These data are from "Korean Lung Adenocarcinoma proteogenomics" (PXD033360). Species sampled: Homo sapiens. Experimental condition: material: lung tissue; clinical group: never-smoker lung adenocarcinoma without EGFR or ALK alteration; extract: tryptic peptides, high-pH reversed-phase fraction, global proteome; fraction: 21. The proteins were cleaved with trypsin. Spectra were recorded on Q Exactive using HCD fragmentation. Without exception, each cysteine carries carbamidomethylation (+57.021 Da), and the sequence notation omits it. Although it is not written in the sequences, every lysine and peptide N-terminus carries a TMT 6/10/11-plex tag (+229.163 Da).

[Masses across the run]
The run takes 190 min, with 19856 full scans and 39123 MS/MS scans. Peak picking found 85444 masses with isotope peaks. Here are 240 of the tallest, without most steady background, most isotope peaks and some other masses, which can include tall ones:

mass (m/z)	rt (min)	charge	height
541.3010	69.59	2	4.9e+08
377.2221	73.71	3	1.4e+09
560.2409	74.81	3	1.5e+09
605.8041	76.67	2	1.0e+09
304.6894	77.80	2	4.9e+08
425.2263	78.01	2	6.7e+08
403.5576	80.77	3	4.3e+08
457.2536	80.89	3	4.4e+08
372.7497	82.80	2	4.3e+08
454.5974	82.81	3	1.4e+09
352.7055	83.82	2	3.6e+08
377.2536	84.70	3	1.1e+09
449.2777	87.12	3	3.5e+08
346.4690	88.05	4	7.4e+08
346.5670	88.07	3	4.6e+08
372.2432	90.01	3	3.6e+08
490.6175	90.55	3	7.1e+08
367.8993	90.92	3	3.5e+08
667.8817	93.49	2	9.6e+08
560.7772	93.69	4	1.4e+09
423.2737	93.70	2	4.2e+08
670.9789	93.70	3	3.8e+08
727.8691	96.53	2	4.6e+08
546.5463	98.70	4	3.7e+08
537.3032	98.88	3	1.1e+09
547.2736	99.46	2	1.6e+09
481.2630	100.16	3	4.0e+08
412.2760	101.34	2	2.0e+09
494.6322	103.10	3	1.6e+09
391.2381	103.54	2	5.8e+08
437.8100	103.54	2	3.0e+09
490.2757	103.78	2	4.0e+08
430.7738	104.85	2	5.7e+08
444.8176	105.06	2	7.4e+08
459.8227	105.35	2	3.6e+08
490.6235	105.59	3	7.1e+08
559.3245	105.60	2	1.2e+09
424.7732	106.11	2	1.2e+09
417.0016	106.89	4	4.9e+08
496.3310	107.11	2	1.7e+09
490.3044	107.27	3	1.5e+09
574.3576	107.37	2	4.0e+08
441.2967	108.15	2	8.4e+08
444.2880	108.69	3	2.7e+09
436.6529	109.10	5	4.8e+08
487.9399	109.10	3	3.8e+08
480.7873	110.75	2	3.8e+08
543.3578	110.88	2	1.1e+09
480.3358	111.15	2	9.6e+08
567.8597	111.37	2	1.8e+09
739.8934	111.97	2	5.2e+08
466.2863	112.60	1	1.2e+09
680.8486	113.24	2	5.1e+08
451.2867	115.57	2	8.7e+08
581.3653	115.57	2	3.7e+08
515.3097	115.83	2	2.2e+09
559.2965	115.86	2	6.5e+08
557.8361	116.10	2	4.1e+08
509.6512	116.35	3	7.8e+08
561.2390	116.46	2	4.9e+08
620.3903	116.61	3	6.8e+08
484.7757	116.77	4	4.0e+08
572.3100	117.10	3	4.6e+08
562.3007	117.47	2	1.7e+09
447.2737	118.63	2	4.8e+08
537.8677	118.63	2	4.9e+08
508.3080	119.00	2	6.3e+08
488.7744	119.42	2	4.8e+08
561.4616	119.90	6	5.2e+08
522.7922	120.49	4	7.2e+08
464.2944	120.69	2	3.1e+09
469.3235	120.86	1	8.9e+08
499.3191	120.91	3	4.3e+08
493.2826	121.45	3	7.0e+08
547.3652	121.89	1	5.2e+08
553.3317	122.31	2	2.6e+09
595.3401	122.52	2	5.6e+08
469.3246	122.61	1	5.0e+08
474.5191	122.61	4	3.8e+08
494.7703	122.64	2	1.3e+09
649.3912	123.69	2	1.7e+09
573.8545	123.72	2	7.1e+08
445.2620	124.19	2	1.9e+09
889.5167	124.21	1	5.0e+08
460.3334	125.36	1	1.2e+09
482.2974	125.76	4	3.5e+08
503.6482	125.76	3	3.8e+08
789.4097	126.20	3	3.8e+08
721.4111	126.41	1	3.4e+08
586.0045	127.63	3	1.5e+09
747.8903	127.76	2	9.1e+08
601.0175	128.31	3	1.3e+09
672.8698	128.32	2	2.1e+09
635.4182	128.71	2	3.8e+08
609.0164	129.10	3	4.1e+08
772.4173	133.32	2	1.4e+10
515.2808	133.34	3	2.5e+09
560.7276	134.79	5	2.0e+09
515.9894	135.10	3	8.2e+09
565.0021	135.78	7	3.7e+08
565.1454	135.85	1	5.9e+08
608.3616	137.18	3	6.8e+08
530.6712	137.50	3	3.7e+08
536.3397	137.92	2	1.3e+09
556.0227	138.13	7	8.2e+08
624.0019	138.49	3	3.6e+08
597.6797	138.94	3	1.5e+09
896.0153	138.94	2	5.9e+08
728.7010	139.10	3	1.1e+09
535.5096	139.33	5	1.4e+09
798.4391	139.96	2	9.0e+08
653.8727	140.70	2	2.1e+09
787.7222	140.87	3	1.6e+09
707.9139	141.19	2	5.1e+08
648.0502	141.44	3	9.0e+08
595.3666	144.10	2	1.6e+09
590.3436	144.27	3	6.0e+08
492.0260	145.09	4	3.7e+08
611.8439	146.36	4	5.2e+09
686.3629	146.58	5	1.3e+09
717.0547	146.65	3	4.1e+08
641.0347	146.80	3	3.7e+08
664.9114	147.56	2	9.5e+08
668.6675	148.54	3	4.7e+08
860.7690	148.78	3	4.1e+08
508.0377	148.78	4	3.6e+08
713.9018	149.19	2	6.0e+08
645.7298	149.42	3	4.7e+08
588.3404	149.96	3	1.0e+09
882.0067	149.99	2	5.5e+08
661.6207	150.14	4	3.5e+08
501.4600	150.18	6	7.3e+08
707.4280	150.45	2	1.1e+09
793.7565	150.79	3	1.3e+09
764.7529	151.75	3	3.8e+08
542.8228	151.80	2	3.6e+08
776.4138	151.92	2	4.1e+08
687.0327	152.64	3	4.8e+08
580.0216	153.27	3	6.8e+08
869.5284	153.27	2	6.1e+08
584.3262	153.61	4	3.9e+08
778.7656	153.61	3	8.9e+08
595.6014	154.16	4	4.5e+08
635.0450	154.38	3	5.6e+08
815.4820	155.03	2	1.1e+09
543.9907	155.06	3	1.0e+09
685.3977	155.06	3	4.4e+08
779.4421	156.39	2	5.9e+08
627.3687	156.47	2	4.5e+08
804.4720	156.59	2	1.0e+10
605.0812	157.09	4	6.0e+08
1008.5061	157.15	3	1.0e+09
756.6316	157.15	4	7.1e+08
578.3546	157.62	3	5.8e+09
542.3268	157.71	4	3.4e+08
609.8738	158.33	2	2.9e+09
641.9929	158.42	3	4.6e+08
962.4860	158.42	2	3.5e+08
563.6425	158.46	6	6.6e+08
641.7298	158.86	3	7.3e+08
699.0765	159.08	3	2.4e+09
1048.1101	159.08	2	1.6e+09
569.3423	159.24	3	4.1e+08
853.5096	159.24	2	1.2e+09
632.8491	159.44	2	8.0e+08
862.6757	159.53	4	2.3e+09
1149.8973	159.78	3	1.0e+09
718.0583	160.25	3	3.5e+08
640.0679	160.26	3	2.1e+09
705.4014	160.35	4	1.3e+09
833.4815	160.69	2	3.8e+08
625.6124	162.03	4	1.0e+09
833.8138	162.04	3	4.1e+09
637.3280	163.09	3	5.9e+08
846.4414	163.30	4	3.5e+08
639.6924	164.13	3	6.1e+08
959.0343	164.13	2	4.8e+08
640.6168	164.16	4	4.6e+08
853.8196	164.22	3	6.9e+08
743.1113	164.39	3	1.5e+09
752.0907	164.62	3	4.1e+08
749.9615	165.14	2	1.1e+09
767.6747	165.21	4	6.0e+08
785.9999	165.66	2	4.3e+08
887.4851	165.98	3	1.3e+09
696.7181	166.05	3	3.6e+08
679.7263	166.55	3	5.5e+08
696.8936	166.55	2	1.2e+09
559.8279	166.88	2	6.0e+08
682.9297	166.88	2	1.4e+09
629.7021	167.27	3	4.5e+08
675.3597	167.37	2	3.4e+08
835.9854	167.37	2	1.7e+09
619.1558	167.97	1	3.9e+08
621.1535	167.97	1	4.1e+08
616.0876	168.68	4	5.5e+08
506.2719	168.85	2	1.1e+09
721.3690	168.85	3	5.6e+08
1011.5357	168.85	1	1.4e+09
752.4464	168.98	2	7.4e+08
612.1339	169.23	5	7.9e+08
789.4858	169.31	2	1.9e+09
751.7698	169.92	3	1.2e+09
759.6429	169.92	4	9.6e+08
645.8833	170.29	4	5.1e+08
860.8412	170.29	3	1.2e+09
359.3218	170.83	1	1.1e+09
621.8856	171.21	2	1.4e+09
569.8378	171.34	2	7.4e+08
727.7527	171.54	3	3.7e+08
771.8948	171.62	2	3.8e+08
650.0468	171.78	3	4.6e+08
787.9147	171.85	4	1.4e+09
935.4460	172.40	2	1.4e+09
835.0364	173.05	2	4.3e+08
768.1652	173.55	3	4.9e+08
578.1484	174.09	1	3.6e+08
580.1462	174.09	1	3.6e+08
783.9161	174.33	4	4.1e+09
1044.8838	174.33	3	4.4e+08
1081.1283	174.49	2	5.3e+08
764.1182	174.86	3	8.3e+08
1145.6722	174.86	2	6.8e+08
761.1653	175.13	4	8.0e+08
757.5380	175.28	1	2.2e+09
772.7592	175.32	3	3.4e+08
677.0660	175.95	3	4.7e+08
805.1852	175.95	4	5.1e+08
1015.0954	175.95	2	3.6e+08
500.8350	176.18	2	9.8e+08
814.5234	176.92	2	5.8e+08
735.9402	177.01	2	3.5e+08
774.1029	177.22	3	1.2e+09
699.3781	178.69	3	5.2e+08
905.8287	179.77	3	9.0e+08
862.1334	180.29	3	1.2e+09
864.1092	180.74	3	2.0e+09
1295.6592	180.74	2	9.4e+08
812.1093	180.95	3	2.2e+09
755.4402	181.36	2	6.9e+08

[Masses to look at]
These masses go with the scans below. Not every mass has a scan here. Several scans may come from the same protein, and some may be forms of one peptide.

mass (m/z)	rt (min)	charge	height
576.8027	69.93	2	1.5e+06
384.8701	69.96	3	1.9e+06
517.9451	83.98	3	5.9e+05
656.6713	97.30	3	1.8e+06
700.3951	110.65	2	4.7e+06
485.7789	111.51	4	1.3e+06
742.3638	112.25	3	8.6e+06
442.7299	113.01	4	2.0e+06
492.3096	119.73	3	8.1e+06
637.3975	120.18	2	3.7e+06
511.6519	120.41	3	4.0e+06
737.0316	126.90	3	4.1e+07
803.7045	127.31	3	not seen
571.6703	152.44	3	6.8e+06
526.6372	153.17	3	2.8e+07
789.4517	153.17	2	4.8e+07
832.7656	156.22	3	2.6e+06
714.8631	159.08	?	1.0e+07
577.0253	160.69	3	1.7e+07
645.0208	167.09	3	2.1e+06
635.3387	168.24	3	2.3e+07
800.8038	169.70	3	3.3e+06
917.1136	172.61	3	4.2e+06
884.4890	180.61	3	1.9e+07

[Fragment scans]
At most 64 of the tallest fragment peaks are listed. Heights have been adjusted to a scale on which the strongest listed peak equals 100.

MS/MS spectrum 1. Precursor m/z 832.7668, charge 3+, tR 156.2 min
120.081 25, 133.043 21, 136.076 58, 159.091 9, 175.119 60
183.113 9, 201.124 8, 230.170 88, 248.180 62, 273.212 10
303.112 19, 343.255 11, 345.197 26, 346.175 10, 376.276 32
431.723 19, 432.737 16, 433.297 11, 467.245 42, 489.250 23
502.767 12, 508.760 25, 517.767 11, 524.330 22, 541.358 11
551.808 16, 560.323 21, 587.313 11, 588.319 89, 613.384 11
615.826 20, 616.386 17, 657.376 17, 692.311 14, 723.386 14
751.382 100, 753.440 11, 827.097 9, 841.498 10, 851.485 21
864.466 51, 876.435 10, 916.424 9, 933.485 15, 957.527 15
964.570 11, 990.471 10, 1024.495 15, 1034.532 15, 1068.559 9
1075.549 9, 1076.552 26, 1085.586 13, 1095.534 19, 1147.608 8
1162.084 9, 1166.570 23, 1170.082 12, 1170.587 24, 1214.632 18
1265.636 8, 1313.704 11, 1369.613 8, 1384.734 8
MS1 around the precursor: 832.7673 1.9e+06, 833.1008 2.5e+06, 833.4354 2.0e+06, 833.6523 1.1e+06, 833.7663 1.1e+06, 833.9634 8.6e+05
Identified fragments: 175.119 is y1 +R; 541.358 is y4 +PLR; 551.808 is y9^2; 1076.552 is y19^2; 345.197 is b1 +D; 489.250 is b3 +SG; 588.319 is b4 +V; 751.382 is b5 +Y; 864.466 is b6 +L; 1024.495 is b7 +C; 1095.534 is b8 +A; 1166.570 is b9 +A; 1265.636 is b10 +V; 524.330 is y4-NH3; 753.440 is y6-NH3; 957.527 is y8-NH3; 1085.586 is y9-NH3; 1214.632 is y10-NH3; 1313.704 is y11-NH3; 1384.734 is y12-NH3; 560.323 is a4; 723.386 is a5; 827.097 is prec-NH3^3; 303.112 is internal CAA; 120.081 is imm. F; 133.043 is imm. C(cam); 136.076 is imm. Y; 230.170 is tag ion
Interpretation: DSGVYLCAAVEQGFTQPLRR
Reliability: 99%
Competing matches: none

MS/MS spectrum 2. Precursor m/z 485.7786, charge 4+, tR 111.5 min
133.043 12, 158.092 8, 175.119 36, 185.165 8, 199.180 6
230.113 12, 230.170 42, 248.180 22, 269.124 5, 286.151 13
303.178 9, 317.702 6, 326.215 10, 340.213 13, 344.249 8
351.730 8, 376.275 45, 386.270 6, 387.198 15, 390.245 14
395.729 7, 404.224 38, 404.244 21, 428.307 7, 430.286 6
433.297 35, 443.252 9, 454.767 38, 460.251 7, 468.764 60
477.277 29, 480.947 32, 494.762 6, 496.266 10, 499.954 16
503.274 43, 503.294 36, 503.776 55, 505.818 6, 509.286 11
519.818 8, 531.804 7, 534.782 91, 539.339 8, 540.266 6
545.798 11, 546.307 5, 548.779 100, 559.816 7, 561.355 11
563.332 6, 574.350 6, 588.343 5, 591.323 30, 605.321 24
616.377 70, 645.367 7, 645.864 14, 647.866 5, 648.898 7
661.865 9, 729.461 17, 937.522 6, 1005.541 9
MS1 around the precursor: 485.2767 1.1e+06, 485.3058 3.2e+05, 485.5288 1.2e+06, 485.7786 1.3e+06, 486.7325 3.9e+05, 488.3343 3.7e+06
Identified fragments: 175.119 is y1 +R; 303.178 is y2 +Q; 404.224 is y3 +T; 503.294 is y4 +V; 616.377 is y5 +L; 729.461 is y6 +L; 386.270 is b1 +R; 340.213 is b4^2 +HGV; 404.244 is b5^2 +Q; 468.764 is b6^2 +E; 548.779 is b7^2 +C; 605.321 is b8^2 +I; 661.865 is b9^2 +L; 158.092 is y1-NH3; 286.151 is y2-NH3; 387.198 is y3-NH3; 395.729 is b5-NH3^2; 460.251 is b6-NH3^2; 540.266 is b7-NH3^2; 230.113 is internal TQ; 133.043 is imm. C(cam); 230.170 is tag ion
Interpretation: RHGVQECILLVTQR picked at isotope +2
Reliability: 99%
Competing matches: none

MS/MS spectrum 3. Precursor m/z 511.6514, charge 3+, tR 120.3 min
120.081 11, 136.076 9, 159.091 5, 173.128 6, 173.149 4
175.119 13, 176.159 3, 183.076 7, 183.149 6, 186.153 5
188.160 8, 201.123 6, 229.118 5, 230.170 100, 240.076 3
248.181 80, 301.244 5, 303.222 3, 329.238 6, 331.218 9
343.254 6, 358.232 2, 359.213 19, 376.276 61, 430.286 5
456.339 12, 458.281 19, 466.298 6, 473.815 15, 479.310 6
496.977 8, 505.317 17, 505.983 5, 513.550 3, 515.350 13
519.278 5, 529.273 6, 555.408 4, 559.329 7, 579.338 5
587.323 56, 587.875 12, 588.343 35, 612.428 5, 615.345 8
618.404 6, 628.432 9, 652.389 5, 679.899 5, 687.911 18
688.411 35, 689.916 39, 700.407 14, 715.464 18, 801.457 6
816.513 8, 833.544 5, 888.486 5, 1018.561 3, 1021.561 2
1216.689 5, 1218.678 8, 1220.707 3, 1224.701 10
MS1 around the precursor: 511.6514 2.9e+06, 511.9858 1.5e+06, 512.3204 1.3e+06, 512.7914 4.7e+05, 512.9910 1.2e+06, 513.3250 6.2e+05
Identified fragments: 376.276 is y1 +K; 833.544 is y5; 473.815 is y6^2 +I; 587.875 is y8^2 +VE; 359.213 is b1 +E; 458.281 is b2 +V; 587.323 is b3 +E; 700.407 is b4 +I; 801.457 is b5 +T; 888.486 is b6 +S; 579.338 is b8^2 +LR; 515.350 is y2-NH3; 628.432 is y3-NH3; 715.464 is y4-NH3; 358.232 is y4-NH3^2; 816.513 is y5-NH3; 331.218 is a1; 430.286 is a2; 559.329 is a3; 505.983 is prec-NH3^3; 230.170 is tag ion
Interpretation: EVEITSLRK
Reliability: 99%
Competing matches: none

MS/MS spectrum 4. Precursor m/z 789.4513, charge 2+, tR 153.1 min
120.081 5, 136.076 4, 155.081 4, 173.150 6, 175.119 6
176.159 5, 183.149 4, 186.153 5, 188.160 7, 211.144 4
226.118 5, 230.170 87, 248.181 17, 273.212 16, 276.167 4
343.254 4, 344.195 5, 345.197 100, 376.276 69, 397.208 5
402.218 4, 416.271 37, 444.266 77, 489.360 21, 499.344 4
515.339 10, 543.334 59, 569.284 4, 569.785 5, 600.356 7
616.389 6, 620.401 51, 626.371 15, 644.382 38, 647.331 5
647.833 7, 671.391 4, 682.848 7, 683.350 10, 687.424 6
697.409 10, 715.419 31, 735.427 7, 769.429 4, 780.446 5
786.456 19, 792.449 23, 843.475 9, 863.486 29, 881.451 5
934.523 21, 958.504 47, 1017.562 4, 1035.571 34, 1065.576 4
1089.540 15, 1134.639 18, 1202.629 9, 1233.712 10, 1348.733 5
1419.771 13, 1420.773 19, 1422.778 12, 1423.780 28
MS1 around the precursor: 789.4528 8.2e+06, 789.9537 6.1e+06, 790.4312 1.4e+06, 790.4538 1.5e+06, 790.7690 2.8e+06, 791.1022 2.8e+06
Identified fragments: 376.276 is y1 +K; 489.360 is y2 +L; 620.401 is y3 +M; 735.427 is y4 +D; 792.449 is y5 +G; 863.486 is y6 +A; 934.523 is y7 +A; 1035.571 is y8 +T; 1134.639 is y9 +V; 1233.712 is y10 +V; 345.197 is b1 +D; 444.266 is b2 +V; 543.334 is b3 +V; 644.382 is b4 +T; 715.419 is b5 +A; 786.456 is b6 +A; 843.475 is b7 +G; 958.504 is b8 +D; 1089.540 is b9 +M; 1202.629 is b10 +L; 1017.562 is y8-H2O; 626.371 is b4-H2O; 697.409 is b5-H2O; 416.271 is a2; 515.339 is a3; 616.389 is a4; 687.424 is a5; 780.446 is prec-H2O^2; 230.170 is tag ion
Interpretation: DVVTAAGDMLK
Reliability: 99%
Competing matches: none

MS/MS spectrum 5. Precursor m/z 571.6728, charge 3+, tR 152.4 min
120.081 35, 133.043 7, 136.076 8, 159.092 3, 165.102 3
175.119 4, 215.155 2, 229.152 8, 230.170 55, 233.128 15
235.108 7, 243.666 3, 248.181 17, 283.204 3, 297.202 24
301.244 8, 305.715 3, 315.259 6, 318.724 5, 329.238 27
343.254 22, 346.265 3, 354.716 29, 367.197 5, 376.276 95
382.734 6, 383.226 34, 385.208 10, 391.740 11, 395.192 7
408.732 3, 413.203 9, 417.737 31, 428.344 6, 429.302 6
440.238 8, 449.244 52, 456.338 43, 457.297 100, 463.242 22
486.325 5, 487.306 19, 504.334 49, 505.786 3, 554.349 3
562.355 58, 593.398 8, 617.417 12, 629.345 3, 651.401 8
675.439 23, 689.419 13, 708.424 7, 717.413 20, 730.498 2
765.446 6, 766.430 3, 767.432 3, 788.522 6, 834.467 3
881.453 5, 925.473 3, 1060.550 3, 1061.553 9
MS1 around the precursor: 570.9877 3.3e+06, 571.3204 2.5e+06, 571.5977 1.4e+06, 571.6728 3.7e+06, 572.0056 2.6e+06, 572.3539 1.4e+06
Identified fragments: 376.276 is y1 +K; 562.355 is y2 +W; 675.439 is y3 +L; 788.522 is y4 +L; 343.254 is b1 +L; 456.338 is b2 +I; 593.398 is b3 +H; 297.202 is b3^2; 708.424 is b4 +D; 354.716 is b4^2; 765.446 is b5 +G; 383.226 is b5^2; 925.473 is b6 +C; 463.242 is b6^2; 315.259 is a1; 428.344 is a2; 133.043 is imm. C(cam); 159.092 is imm. W; 230.170 is tag ion
Interpretation: LIHDGCLLWK
Reliability: 90%
Competing matches: none
Probably mixed in: VQPYLDDFQK, 3+, precursor 570.99. Ions: 457.297 is b2; 504.334 is y2; 554.349 is b3; 651.401 is y3; 717.413 is b4; 766.430 is y4; 881.453 is y5; 1060.550 is b7

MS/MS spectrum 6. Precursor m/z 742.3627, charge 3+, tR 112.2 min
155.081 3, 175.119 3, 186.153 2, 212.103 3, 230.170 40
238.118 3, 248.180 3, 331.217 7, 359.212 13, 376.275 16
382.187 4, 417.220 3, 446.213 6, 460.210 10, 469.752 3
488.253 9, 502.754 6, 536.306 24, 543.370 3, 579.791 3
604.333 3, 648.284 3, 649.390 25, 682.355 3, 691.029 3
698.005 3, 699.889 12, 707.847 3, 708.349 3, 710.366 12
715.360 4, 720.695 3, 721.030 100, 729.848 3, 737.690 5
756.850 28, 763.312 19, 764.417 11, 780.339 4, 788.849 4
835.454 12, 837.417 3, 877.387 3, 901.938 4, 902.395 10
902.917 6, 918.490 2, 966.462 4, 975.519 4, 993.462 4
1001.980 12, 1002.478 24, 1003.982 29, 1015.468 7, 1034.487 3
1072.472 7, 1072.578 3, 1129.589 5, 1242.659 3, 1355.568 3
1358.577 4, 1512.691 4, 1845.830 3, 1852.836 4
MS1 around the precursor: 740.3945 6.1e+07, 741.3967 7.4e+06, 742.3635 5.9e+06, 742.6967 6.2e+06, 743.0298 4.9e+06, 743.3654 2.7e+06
Identified fragments: 376.275 is y1 +K; 536.306 is y2 +C; 649.390 is y3 +I; 764.417 is y4 +D; 835.454 is y5 +A; 359.212 is b1 +E; 488.253 is b2 +E; 648.284 is b3 +C; 763.312 is b4 +D; 460.210 is b5^2 +R; 788.849 is b12^2; 918.490 is y6-CH4SO; 1129.589 is y9-CH4SO; 1015.468 is b6-NH3; 1512.691 is b12-CH4SO; 780.339 is b12-NH3^2; 331.217 is a1; 721.030 is prec-CH4SO^3; 212.103 is internal GPG; 230.170 is tag ion
Interpretation: EECDRLGPGM[Oxidation]ADICK
Reliability: 98%
Competing matches: none

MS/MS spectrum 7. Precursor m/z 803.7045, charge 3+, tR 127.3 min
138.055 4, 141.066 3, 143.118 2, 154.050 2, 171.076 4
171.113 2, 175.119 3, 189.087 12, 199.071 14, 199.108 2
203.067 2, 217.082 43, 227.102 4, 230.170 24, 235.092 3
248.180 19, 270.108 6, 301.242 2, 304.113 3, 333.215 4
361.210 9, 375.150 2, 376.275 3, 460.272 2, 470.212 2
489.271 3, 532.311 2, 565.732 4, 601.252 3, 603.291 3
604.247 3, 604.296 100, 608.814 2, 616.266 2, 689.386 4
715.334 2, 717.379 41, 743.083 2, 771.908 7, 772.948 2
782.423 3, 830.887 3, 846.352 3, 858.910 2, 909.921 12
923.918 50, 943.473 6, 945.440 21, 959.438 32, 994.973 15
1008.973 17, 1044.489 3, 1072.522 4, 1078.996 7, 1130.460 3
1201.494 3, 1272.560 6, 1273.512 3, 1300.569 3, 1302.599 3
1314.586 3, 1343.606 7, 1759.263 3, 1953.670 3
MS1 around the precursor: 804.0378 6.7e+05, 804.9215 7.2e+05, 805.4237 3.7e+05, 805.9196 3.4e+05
Identified fragments: 235.092 is y2 +ES; 361.210 is b1 +M; 489.271 is b2 +Q; 604.296 is b3 +D; 717.379 is b4 +I; 943.473 is b6 +PE; 1072.522 is b7 +E; 1302.599 is b9 +TE; 830.887 is b12^2 +SRD; 923.918 is b14^2 +GE; 959.438 is b15^2 +A; 1008.973 is b16^2 +V; 1044.489 is b17^2 +A; 217.082 is y2-H2O; 304.113 is y3-H2O; 375.150 is y4-H2O; 846.352 is y9-H2O; 1078.996 is b18-H2O^2; 333.215 is a1; 689.386 is a4; 143.118 is internal AV-CO; 171.113 is internal AV; 199.108 is internal PE-CO; 227.102 is internal PE; 230.170 is tag ion
Interpretation: MQDIPEETESRDGEAVASES
Reliability: 99%
Competing matches: none

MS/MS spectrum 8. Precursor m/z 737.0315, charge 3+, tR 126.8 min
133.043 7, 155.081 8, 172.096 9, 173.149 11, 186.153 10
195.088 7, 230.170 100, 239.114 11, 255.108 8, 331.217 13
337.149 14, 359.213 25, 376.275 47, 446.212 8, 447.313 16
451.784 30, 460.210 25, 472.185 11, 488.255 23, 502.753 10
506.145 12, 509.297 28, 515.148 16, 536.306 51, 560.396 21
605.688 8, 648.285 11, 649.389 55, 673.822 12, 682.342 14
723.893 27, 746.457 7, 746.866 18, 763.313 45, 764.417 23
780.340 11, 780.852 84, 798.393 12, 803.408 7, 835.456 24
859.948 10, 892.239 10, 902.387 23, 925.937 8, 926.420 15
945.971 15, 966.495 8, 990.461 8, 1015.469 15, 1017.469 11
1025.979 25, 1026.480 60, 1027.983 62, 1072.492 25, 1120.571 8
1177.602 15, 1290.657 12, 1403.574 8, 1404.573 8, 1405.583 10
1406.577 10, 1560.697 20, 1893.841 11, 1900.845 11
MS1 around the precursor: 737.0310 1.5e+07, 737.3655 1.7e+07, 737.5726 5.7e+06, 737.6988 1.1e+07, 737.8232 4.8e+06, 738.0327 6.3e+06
Compared with scan 6, this peptide measures about 15.99 Da lighter. Shared peaks include that scan's b3, b4, b5^2, y1, y2, y3, y4 and y5. Shifted by that mass, divided by the ion's charge: scan 6's b12^2 to 780.852.
Identified fragments: 376.275 is y1 +K; 536.306 is y2 +C; 649.389 is y3 +I; 764.417 is y4 +D; 835.456 is y5 +A; 966.495 is y6 +M; 1120.571 is y8 +PG; 723.893 is y11^2 +RLG; 925.937 is y14^2 +ECD; 359.213 is b1 +E; 488.255 is b2 +E; 648.285 is b3 +C; 763.313 is b4 +D; 460.210 is b5^2 +R; 1560.697 is b12; 780.852 is b12^2; 902.387 is b5-NH3; 1015.469 is b6-NH3; 1072.492 is b7-NH3; 331.217 is a1; 155.081 is internal GP; 472.185 is internal PGMAD; 133.043 is imm. C(cam); 230.170 is tag ion
Interpretation: EECDRLGPGMADICK
Reliability: 99%
Competing matches: none

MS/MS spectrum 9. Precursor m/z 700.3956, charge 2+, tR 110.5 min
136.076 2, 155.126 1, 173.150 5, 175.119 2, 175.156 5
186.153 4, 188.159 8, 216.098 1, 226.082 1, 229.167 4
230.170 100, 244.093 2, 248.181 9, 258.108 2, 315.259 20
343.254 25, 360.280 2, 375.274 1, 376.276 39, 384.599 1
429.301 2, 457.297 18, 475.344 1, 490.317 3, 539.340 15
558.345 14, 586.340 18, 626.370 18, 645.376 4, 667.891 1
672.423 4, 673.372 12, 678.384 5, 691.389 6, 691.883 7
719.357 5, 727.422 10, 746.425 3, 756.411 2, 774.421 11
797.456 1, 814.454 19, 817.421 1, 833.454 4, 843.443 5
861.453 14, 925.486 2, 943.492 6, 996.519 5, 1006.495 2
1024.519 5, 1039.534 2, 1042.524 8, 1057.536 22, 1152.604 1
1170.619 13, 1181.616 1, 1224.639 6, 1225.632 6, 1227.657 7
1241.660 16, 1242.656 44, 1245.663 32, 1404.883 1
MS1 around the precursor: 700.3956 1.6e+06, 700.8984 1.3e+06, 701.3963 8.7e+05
Identified fragments: 376.276 is y1 +K; 539.340 is y2 +Y; 626.370 is y3 +S; 727.422 is y4 +T; 814.454 is y5 +S; 943.492 is y6 +E; 1057.536 is y7 +N; 343.254 is b1 +L; 457.297 is b2 +N; 586.340 is b3 +E; 673.372 is b4 +S; 774.421 is b5 +T; 861.453 is b6 +S; 1024.519 is b7 +Y; 925.486 is y6-H2O; 1039.534 is y7-H2O; 756.411 is b5-H2O; 843.443 is b6-H2O; 1006.495 is b7-H2O; 315.259 is a1; 429.301 is a2; 558.345 is a3; 645.376 is a4; 746.425 is a5; 833.454 is a6; 996.519 is a7; 691.389 is prec-H2O^2; 691.883 is prec-NH3^2; 216.098 is internal NE-CO; 226.082 is internal NE-H2O; 244.093 is internal NE; 136.076 is imm. Y; 230.170 is tag ion
Interpretation: LNESTSYK
Reliability: 99%
Competing matches: none

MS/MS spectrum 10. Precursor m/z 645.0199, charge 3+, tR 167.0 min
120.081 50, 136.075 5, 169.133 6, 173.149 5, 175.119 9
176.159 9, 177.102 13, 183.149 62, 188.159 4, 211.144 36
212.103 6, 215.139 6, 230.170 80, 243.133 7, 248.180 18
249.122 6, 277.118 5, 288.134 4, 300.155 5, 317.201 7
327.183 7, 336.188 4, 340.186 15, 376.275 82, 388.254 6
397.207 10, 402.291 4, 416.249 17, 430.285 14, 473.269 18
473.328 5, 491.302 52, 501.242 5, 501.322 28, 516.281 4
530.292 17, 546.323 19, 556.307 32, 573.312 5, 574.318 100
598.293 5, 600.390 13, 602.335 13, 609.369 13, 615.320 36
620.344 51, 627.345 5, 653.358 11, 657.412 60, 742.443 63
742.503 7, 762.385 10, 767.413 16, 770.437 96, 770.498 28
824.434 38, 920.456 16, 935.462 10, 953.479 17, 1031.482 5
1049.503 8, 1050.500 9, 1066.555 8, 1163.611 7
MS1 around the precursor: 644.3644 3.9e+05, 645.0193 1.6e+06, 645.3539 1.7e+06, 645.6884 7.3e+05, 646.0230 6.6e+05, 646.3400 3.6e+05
Identified fragments: 376.275 is y1 +K; 491.302 is y2 +D; 620.344 is y3 +E; 767.413 is y4 +F; 824.434 is y5 +G; 953.479 is y6 +E; 1066.555 is y7 +L; 1163.611 is y8 +P; 416.249 is b1 +W; 473.269 is b2 +G; 574.318 is b3 +T; 770.437 is b5 +PV; 602.335 is y3-H2O; 935.462 is y6-H2O; 556.307 is b3-H2O; 653.358 is b4-H2O; 388.254 is a1; 546.323 is a3; 742.443 is a5; 183.149 is internal PL-CO; 211.144 is internal PL; 215.139 is internal LE-CO; 243.133 is internal LE; 249.122 is internal FE-CO; 277.118 is internal FE; 300.155 is internal LEG; 340.186 is internal PLE; 397.207 is internal PLEG; 120.081 is imm. F; 230.170 is tag ion
Interpretation: WGTPVPLEGFEDK
Reliability: 99%
Competing matches: none

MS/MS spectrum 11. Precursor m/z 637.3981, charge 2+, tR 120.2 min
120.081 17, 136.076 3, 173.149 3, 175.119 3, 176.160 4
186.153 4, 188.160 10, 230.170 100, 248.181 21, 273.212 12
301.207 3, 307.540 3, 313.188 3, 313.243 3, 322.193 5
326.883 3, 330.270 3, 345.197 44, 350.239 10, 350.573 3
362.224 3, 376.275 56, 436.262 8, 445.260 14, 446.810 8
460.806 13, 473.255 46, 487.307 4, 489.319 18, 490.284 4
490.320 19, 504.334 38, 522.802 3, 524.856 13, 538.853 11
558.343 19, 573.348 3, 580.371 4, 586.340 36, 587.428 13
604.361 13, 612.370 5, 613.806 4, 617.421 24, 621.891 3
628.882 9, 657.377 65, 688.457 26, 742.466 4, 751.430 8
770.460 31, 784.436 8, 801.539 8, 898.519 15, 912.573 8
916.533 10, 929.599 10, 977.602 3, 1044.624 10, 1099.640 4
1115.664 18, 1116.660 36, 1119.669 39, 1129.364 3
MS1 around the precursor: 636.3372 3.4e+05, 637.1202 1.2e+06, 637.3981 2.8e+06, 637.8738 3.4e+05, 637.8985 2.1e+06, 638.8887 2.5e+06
Identified fragments: 376.275 is y1 +K; 504.334 is y2 +Q; 617.421 is y3 +I; 688.457 is y4 +A; 801.539 is y5 +L; 929.599 is y6 +Q; 345.197 is b1 +D; 473.255 is b2 +Q; 586.340 is b3 +L; 657.377 is b4 +A; 770.460 is b5 +I; 898.519 is b6 +Q; 487.307 is y2-NH3; 912.573 is y6-NH3; 445.260 is a2; 558.343 is a3; 742.466 is a5; 628.882 is prec-NH3^2; 313.188 is internal QLA; 230.170 is tag ion
Interpretation: DQLAIQK
Reliability: 99%
Competing matches: none

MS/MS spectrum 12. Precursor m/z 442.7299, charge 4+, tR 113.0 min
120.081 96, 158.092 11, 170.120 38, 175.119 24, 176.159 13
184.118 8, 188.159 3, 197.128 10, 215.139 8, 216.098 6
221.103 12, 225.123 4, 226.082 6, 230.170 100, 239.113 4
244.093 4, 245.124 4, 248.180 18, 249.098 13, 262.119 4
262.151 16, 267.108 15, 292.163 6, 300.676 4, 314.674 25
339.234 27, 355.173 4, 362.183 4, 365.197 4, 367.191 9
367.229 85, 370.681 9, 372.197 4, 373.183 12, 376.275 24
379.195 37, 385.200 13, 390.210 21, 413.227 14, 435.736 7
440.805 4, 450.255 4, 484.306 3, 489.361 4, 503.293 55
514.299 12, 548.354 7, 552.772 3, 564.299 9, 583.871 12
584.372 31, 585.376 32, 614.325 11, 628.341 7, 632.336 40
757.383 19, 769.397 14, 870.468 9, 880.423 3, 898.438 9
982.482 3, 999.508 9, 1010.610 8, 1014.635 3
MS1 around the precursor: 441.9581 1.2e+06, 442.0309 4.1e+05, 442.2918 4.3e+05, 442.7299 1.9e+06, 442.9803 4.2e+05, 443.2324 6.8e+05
Identified fragments: 175.119 is y1 +R; 262.151 is y2 +S; 390.210 is y3 +Q; 503.293 is y4 +L; 632.336 is y5 +E; 769.397 is y6 +H; 385.200 is y6^2; 898.438 is y7 +E; 367.229 is b1 +H; 184.118 is b1^2; 514.299 is b2 +F; 628.341 is b3 +N; 314.674 is b3^2; 757.383 is b4 +E; 379.195 is b4^2; 870.468 is b5 +L; 435.736 is b5^2; 999.508 is b6 +E; 158.092 is y1-NH3; 245.124 is y2-NH3; 372.197 is y3-H2O; 373.183 is y3-NH3; 614.325 is y5-H2O; 880.423 is y7-H2O; 370.681 is b4-NH3^2; 982.482 is b6-NH3; 339.234 is a1; 216.098 is internal QS; 226.082 is internal NE-H2O; 239.113 is internal EH-CO; 244.093 is internal NE; 249.098 is internal EH-H2O; 262.119 is internal FN; 267.108 is internal EH; 120.081 is imm. F; 230.170 is tag ion
Interpretation: HFNELEHELQSR
Reliability: 99%
Competing matches: none

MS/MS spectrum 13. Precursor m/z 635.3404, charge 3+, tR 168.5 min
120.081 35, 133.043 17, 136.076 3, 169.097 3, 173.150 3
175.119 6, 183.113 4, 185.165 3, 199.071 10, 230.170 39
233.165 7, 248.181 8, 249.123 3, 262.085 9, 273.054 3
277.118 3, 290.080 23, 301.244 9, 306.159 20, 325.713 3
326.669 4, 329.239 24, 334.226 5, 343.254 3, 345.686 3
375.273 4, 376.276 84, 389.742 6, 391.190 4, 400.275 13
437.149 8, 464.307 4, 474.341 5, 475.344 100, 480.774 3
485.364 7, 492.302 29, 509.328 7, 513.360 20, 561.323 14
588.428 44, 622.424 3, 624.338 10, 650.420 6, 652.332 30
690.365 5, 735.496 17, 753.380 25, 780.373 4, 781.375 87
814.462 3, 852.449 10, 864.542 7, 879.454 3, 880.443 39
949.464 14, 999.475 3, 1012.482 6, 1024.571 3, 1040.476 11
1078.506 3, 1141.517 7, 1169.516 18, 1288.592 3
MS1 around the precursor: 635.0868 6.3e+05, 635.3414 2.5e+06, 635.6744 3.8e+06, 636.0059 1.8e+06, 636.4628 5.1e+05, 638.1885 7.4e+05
Identified fragments: 376.276 is y1 +K; 475.344 is y2 +V; 588.428 is y3 +L; 735.496 is y4 +F; 864.542 is y5 +E; 1024.571 is y6 +C; 329.239 is b1 +V; 492.302 is b2 +Y; 652.332 is b3 +C; 781.375 is b4 +E; 880.443 is b5 +V; 1040.476 is b6 +C; 1169.516 is b7 +E; 301.244 is a1; 464.307 is a2; 624.338 is a3; 753.380 is a4; 852.449 is a5; 1012.482 is a6; 1141.517 is a7; 249.123 is internal EF-CO; 262.085 is internal CE-CO; 277.118 is internal EF; 290.080 is internal CE; 437.149 is internal CEF; 120.081 is imm. F; 133.043 is imm. C(cam); 136.076 is imm. Y; 230.170 is tag ion
Interpretation: VYCEVCEFLVK
Reliability: 99%
Competing matches: none

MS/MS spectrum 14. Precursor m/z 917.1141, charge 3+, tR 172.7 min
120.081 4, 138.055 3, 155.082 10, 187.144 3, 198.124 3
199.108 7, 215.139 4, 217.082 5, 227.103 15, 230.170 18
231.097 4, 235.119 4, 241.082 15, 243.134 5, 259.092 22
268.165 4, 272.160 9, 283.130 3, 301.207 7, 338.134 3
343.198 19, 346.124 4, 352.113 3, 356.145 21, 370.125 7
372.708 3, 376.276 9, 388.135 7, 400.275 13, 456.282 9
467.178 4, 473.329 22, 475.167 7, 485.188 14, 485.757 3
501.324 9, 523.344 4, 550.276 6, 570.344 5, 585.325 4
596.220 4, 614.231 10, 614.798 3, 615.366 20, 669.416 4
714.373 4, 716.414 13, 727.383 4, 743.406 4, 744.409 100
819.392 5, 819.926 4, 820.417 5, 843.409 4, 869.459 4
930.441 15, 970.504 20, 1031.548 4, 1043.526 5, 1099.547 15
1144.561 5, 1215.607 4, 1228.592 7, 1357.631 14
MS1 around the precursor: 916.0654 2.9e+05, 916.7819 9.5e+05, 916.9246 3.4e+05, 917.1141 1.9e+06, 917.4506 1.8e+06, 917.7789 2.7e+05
Identified fragments: 301.207 is b1 +A; 400.275 is b2 +V; 501.324 is b3 +T; 615.366 is b4 +N; 744.409 is b5 +E; 970.504 is b7 +PE; 1099.547 is b8 +E; 1228.592 is b9 +E; 1357.631 is b10 +E; 272.160 is y3-CH4SO; 343.198 is y4-CH4SO; 456.282 is y5-CH4SO; 585.325 is y6-CH4SO; 843.409 is y8-CH4SO; 930.441 is y9-CH4SO; 1043.526 is y10-CH4SO; 1215.607 is y12-CH4SO; 727.383 is b5-NH3; 473.329 is a3; 716.414 is a5; 338.134 is internal EPE-H2O; 346.124 is internal SEE; 356.145 is internal EPE; 370.125 is internal EEE-H2O; 388.135 is internal EEE; 475.167 is internal SEEE; 485.188 is internal EPEE; 614.231 is internal PEEEE; 230.170 is tag ion
Interpretation: AVTNEPEEEELATLSEEEIAM[Oxidation]AV
Reliability: 90%
Competing matches: none

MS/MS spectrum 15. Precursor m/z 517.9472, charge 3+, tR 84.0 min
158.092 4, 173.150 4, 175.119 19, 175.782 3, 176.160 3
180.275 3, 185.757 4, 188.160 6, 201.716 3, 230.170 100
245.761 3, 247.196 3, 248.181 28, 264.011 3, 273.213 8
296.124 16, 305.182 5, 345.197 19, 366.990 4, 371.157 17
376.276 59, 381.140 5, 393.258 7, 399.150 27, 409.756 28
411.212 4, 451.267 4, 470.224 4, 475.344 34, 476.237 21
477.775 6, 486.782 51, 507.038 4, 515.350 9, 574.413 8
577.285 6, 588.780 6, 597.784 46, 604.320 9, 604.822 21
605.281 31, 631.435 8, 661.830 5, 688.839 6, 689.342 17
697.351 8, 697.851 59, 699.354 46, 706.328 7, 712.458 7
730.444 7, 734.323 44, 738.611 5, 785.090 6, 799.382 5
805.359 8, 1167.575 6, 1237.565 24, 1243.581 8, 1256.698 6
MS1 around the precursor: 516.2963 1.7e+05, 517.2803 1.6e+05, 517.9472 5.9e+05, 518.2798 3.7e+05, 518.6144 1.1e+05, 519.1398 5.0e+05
Identified fragments: 376.276 is y1 +K; 409.756 is y5^2; 604.320 is y8^2 +MEE; 345.197 is b1 +D; 476.237 is b2 +M; 605.281 is b3 +E; 734.323 is b4 +E; 805.359 is b5 +A; 588.780 is b8^2 +SQR; 515.350 is y2-NH3; 730.444 is y4-NH3; 577.285 is a3; 706.328 is a4; 230.170 is tag ion
Interpretation: DMEEASQRK
Reliability: 95%
Competing matches: none

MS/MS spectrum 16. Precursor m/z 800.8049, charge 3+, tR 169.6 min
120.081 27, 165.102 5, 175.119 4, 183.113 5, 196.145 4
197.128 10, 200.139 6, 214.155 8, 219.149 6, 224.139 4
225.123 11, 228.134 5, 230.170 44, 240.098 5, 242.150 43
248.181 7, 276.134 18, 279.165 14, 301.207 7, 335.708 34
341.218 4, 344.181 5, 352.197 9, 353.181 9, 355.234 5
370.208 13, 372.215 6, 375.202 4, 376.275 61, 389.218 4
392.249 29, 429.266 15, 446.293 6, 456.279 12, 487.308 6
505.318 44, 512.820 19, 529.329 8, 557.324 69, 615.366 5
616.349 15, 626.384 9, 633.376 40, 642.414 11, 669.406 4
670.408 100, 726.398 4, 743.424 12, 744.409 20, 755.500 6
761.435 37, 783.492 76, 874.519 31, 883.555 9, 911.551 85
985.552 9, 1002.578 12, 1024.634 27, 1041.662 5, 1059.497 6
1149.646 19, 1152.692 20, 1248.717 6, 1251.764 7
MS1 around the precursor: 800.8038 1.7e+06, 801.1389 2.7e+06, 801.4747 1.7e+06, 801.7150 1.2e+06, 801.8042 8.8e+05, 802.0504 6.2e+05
Identified fragments: 376.275 is y1 +K; 505.318 is y2 +E; 633.376 is y3 +Q; 761.435 is y4 +Q; 874.519 is y5 +L; 1002.578 is y6 +Q; 1149.646 is y7 +F; 1248.717 is y8 +V; 301.207 is b1 +A; 429.266 is b2 +Q; 557.324 is b3 +Q; 670.408 is b4 +L; 783.492 is b5 +L; 911.551 is b6 +Q; 1024.634 is b7 +L; 1152.692 is b8 +Q; 1251.764 is b9 +V; 487.308 is y2-H2O; 615.366 is y3-H2O; 616.349 is y3-NH3; 743.424 is y4-H2O; 744.409 is y4-NH3; 372.215 is y4-H2O^2; 985.552 is y6-NH3; 529.329 is a3; 642.414 is a4; 755.500 is a5; 883.555 is a6; 200.139 is internal QV-CO; 214.155 is internal QL-CO; 228.134 is internal QV; 242.150 is internal QL; 276.134 is internal FQ; 341.218 is internal LQV; 355.234 is internal QLL; 370.208 is internal QQL; 375.202 is internal QVF; 389.218 is internal FQL; 120.081 is imm. F; 230.170 is tag ion
Interpretation: AQQLLQLQVFQLQQEK
Reliability: 99%
Competing matches: none

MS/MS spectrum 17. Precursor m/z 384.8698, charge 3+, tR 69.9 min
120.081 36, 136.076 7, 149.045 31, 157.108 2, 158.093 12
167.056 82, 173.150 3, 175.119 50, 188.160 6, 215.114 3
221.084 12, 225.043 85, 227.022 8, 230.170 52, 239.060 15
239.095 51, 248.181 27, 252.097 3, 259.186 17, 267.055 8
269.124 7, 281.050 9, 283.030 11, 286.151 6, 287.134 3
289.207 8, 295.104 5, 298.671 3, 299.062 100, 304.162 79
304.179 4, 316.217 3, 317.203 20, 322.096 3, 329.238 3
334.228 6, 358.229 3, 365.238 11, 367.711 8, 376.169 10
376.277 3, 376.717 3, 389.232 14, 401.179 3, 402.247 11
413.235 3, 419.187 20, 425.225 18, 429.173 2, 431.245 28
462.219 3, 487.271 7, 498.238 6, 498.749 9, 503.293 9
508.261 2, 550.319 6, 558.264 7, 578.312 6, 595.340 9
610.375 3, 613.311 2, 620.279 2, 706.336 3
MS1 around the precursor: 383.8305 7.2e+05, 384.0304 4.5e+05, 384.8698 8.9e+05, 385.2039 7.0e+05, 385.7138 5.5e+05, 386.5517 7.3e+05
Identified fragments: 175.119 is y1 +R; 304.162 is y2 +E; 419.187 is y3 +D; 317.203 is b1 +S; 431.245 is b2 +N; 578.312 is b3 +F; 367.711 is b4^2 +R; 425.225 is b5^2 +D; 157.108 is y1-H2O; 158.093 is y1-NH3; 286.151 is y2-H2O; 287.134 is y2-NH3; 401.179 is y3-H2O; 558.264 is y4-NH3; 413.235 is b2-H2O; 289.207 is a1; 550.319 is a3; 120.081 is imm. F; 230.170 is tag ion
Interpretation: SNFRDER
Reliability: 99%
Competing matches: none

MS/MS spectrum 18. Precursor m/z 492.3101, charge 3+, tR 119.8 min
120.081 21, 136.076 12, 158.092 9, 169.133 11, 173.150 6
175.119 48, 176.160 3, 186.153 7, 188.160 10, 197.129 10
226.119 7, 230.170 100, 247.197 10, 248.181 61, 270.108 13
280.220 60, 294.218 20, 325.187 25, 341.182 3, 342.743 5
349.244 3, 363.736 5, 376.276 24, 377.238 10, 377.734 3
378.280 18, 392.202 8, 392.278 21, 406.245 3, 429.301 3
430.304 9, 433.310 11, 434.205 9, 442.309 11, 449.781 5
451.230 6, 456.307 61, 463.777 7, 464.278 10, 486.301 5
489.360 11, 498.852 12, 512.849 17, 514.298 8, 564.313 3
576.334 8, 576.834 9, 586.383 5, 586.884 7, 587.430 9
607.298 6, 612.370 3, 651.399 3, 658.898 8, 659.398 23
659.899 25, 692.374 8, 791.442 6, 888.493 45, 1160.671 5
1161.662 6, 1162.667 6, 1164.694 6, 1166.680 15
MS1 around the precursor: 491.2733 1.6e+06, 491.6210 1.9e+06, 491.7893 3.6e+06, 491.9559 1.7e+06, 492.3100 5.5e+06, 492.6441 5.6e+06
Identified fragments: 175.119 is y1 +R; 451.230 is y3 +FE; 226.119 is y3^2; 564.313 is y4 +I; 692.374 is y5 +Q; 791.442 is y6 +V; 888.493 is y7 +P; 587.430 is b1 +K; 294.218 is b1^2; 342.743 is b2^2 +P; 392.278 is b3^2 +V; 456.307 is b4^2 +Q; 512.849 is b5^2 +I; 586.383 is b6^2 +F; 158.092 is y1-NH3; 434.205 is y3-NH3; 486.301 is prec-H2O^3; 325.187 is internal PVQ; 120.081 is imm. F; 230.170 is tag ion; 586.884 is b6^2 iso1
Interpretation: KPVQIFER
Reliability: 99%
Competing matches: none

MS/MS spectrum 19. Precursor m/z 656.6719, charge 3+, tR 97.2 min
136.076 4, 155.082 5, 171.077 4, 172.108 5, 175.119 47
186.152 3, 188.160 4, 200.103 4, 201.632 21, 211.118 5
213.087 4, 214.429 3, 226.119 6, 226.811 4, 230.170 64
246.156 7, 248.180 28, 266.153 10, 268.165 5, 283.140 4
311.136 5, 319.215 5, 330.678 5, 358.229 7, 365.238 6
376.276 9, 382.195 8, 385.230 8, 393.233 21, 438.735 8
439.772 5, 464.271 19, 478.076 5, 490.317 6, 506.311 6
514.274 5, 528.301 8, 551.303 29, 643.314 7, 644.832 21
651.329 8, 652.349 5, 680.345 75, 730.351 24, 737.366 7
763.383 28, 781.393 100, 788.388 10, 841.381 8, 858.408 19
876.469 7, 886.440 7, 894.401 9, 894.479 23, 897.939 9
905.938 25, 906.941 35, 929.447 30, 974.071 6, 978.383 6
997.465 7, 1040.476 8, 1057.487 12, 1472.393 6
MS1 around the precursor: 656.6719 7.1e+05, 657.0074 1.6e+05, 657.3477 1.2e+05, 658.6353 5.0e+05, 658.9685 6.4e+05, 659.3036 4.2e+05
Identified fragments: 175.119 is y1 +R; 201.632 is y3^2 +AR; 266.153 is y4^2 +E; 330.678 is y5^2 +E; 644.832 is y11^2; 788.388 is y14^2 +ASE; 393.233 is b1 +Y; 464.271 is b2 +A; 551.303 is b3 +S; 680.345 is b4 +E; 781.393 is b5 +T; 894.479 is b6 +L; 385.230 is y3-NH3; 514.274 is y4-NH3; 643.314 is y5-NH3; 730.351 is y6-NH3; 858.408 is y7-NH3; 929.447 is y8-NH3; 763.383 is b5-H2O; 876.469 is b6-H2O; 365.238 is a1; 652.349 is a4; 172.108 is internal QA-CO; 200.103 is internal QA; 136.076 is imm. Y; 230.170 is tag ion
Interpretation: YASETLQAQSEEARR
Reliability: 99%
Competing matches: none

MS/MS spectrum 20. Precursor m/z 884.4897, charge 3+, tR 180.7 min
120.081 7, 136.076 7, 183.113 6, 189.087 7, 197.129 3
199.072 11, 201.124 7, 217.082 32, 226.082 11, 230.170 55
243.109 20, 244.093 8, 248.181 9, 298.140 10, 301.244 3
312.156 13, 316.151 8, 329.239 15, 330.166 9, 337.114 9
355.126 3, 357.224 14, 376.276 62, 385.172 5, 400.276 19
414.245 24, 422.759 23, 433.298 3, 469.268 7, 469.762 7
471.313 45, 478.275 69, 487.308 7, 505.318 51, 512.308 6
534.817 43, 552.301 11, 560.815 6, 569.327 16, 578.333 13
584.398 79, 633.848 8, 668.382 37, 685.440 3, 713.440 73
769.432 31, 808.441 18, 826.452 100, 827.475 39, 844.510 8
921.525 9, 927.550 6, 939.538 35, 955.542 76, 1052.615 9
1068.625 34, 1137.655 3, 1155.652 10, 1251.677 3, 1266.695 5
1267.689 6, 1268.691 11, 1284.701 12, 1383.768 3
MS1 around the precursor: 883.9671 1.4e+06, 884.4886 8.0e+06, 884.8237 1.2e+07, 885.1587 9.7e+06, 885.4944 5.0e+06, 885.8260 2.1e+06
Identified fragments: 376.276 is y1 +K; 505.318 is y2 +E; 668.382 is y3 +Y; 769.432 is y4 +T; 826.452 is y5 +G; 939.538 is y6 +L; 1052.615 is y7 +L; 1268.691 is y9 +SE; 329.239 is b1 +V; 400.276 is b2 +A; 471.313 is b3 +A; 584.398 is b4 +L; 713.440 is b5 +E; 955.542 is b7 +NQ; 1068.625 is b8 +I; 1155.652 is b9 +S; 1284.701 is b10 +E; 1383.768 is b11 +V; 487.308 is y2-H2O; 808.441 is y5-H2O; 921.525 is y6-H2O; 1251.677 is y9-NH3; 1137.655 is b9-H2O; 1266.695 is b10-H2O; 301.244 is a1; 685.440 is a5; 927.550 is a7; 183.113 is internal IS-H2O; 189.087 is internal SE-CO; 199.072 is internal SE-H2O; 201.124 is internal IS; 217.082 is internal SE; 226.082 is internal EN-H2O; 243.109 is internal NQ; 244.093 is internal EN; 298.140 is internal SEV-H2O; 312.156 is internal ISE-H2O; 316.151 is internal SEV; 330.166 is internal ISE; 136.076 is imm. Y; 230.170 is tag ion; 1267.689 is b10-H2O iso1
Interpretation: VAALENQISEVSELLGTYEK
Reliability: 99%
Competing matches: none

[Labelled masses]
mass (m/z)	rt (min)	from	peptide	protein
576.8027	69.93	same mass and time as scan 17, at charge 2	SNFRDER	FNDC3A
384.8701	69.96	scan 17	SNFRDER	FNDC3A
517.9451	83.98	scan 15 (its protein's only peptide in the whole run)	DMEEASQRK	CDKN1B (rests on one peptide)
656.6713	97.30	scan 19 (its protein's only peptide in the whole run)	YASETLQAQSEEARR	ISY1 (rests on one peptide)
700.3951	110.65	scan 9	LNESTSYK	FNDC3A
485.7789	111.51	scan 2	RHGVQECILLVTQR picked at isotope +2	ARHGEF2
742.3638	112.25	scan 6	EECDRLGPGM[Oxidation]ADICK	PSAP
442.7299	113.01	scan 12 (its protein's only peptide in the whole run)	HFNELEHELQSR	ATG9A (rests on one peptide)
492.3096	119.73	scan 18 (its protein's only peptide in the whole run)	KPVQIFER	DGUOK (rests on one peptide)
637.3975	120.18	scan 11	DQLAIQK	GCC1
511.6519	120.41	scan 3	EVEITSLRK	GCC1
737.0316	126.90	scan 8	EECDRLGPGMADICK	PSAP
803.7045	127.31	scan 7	MQDIPEETESRDGEAVASES	ARHGEF2
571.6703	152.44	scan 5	LIHDGCLLWK	ARHGEF2
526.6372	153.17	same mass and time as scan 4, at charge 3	DVVTAAGDMLK	PSAP
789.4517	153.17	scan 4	DVVTAAGDMLK	PSAP
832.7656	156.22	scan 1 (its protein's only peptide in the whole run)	DSGVYLCAAVEQGFTQPLRR	SEMA3B (rests on one peptide)
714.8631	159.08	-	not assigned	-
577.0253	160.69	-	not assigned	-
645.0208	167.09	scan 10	WGTPVPLEGFEDK	MARS1
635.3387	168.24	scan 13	VYCEVCEFLVK	PSAP
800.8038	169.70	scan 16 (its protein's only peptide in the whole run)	AQQLLQLQVFQLQQEK	LZTS2 (rests on one peptide)
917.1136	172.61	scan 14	AVTNEPEEEELATLSEEEIAM[Oxidation]AV	MARS1
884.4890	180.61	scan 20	VAALENQISEVSELLGTYEK	GCC1

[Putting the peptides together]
- Scans 2, 5 and 7: 3 peptides of Rho guanine nucleotide exchange factor 2 (ARHGEF2, Q92974). These scans cover residues 377-390, 473-482 and 967-986 of its 986 residues.
- Scans 3, 11 and 20: 3 peptides of GRIP and coiled-coil domain-containing protein 1 (GCC1, Q96CN9). These scans cover residues 363-382, 387-393 and 664-672 of its 775 residues.
- Scans 4, 6, 8 and 13: 3 peptides of Prosaposin (PSAP, P07602). These scans cover residues 68-78, 228-242 and 313-323 of its 524 residues.
- Scans 9 and 17: 2 peptides of Fibronectin type-III domain-containing protein 3A (FNDC3A, Q9Y2H6). These scans cover residues 172-178 and 1013-1020 of its 1198 residues.
- Scans 10 and 14: 2 peptides of Methionine--tRNA ligase, cytoplasmic (MARS1, P56192). These scans cover residues 215-237 and 501-513 of its 900 residues.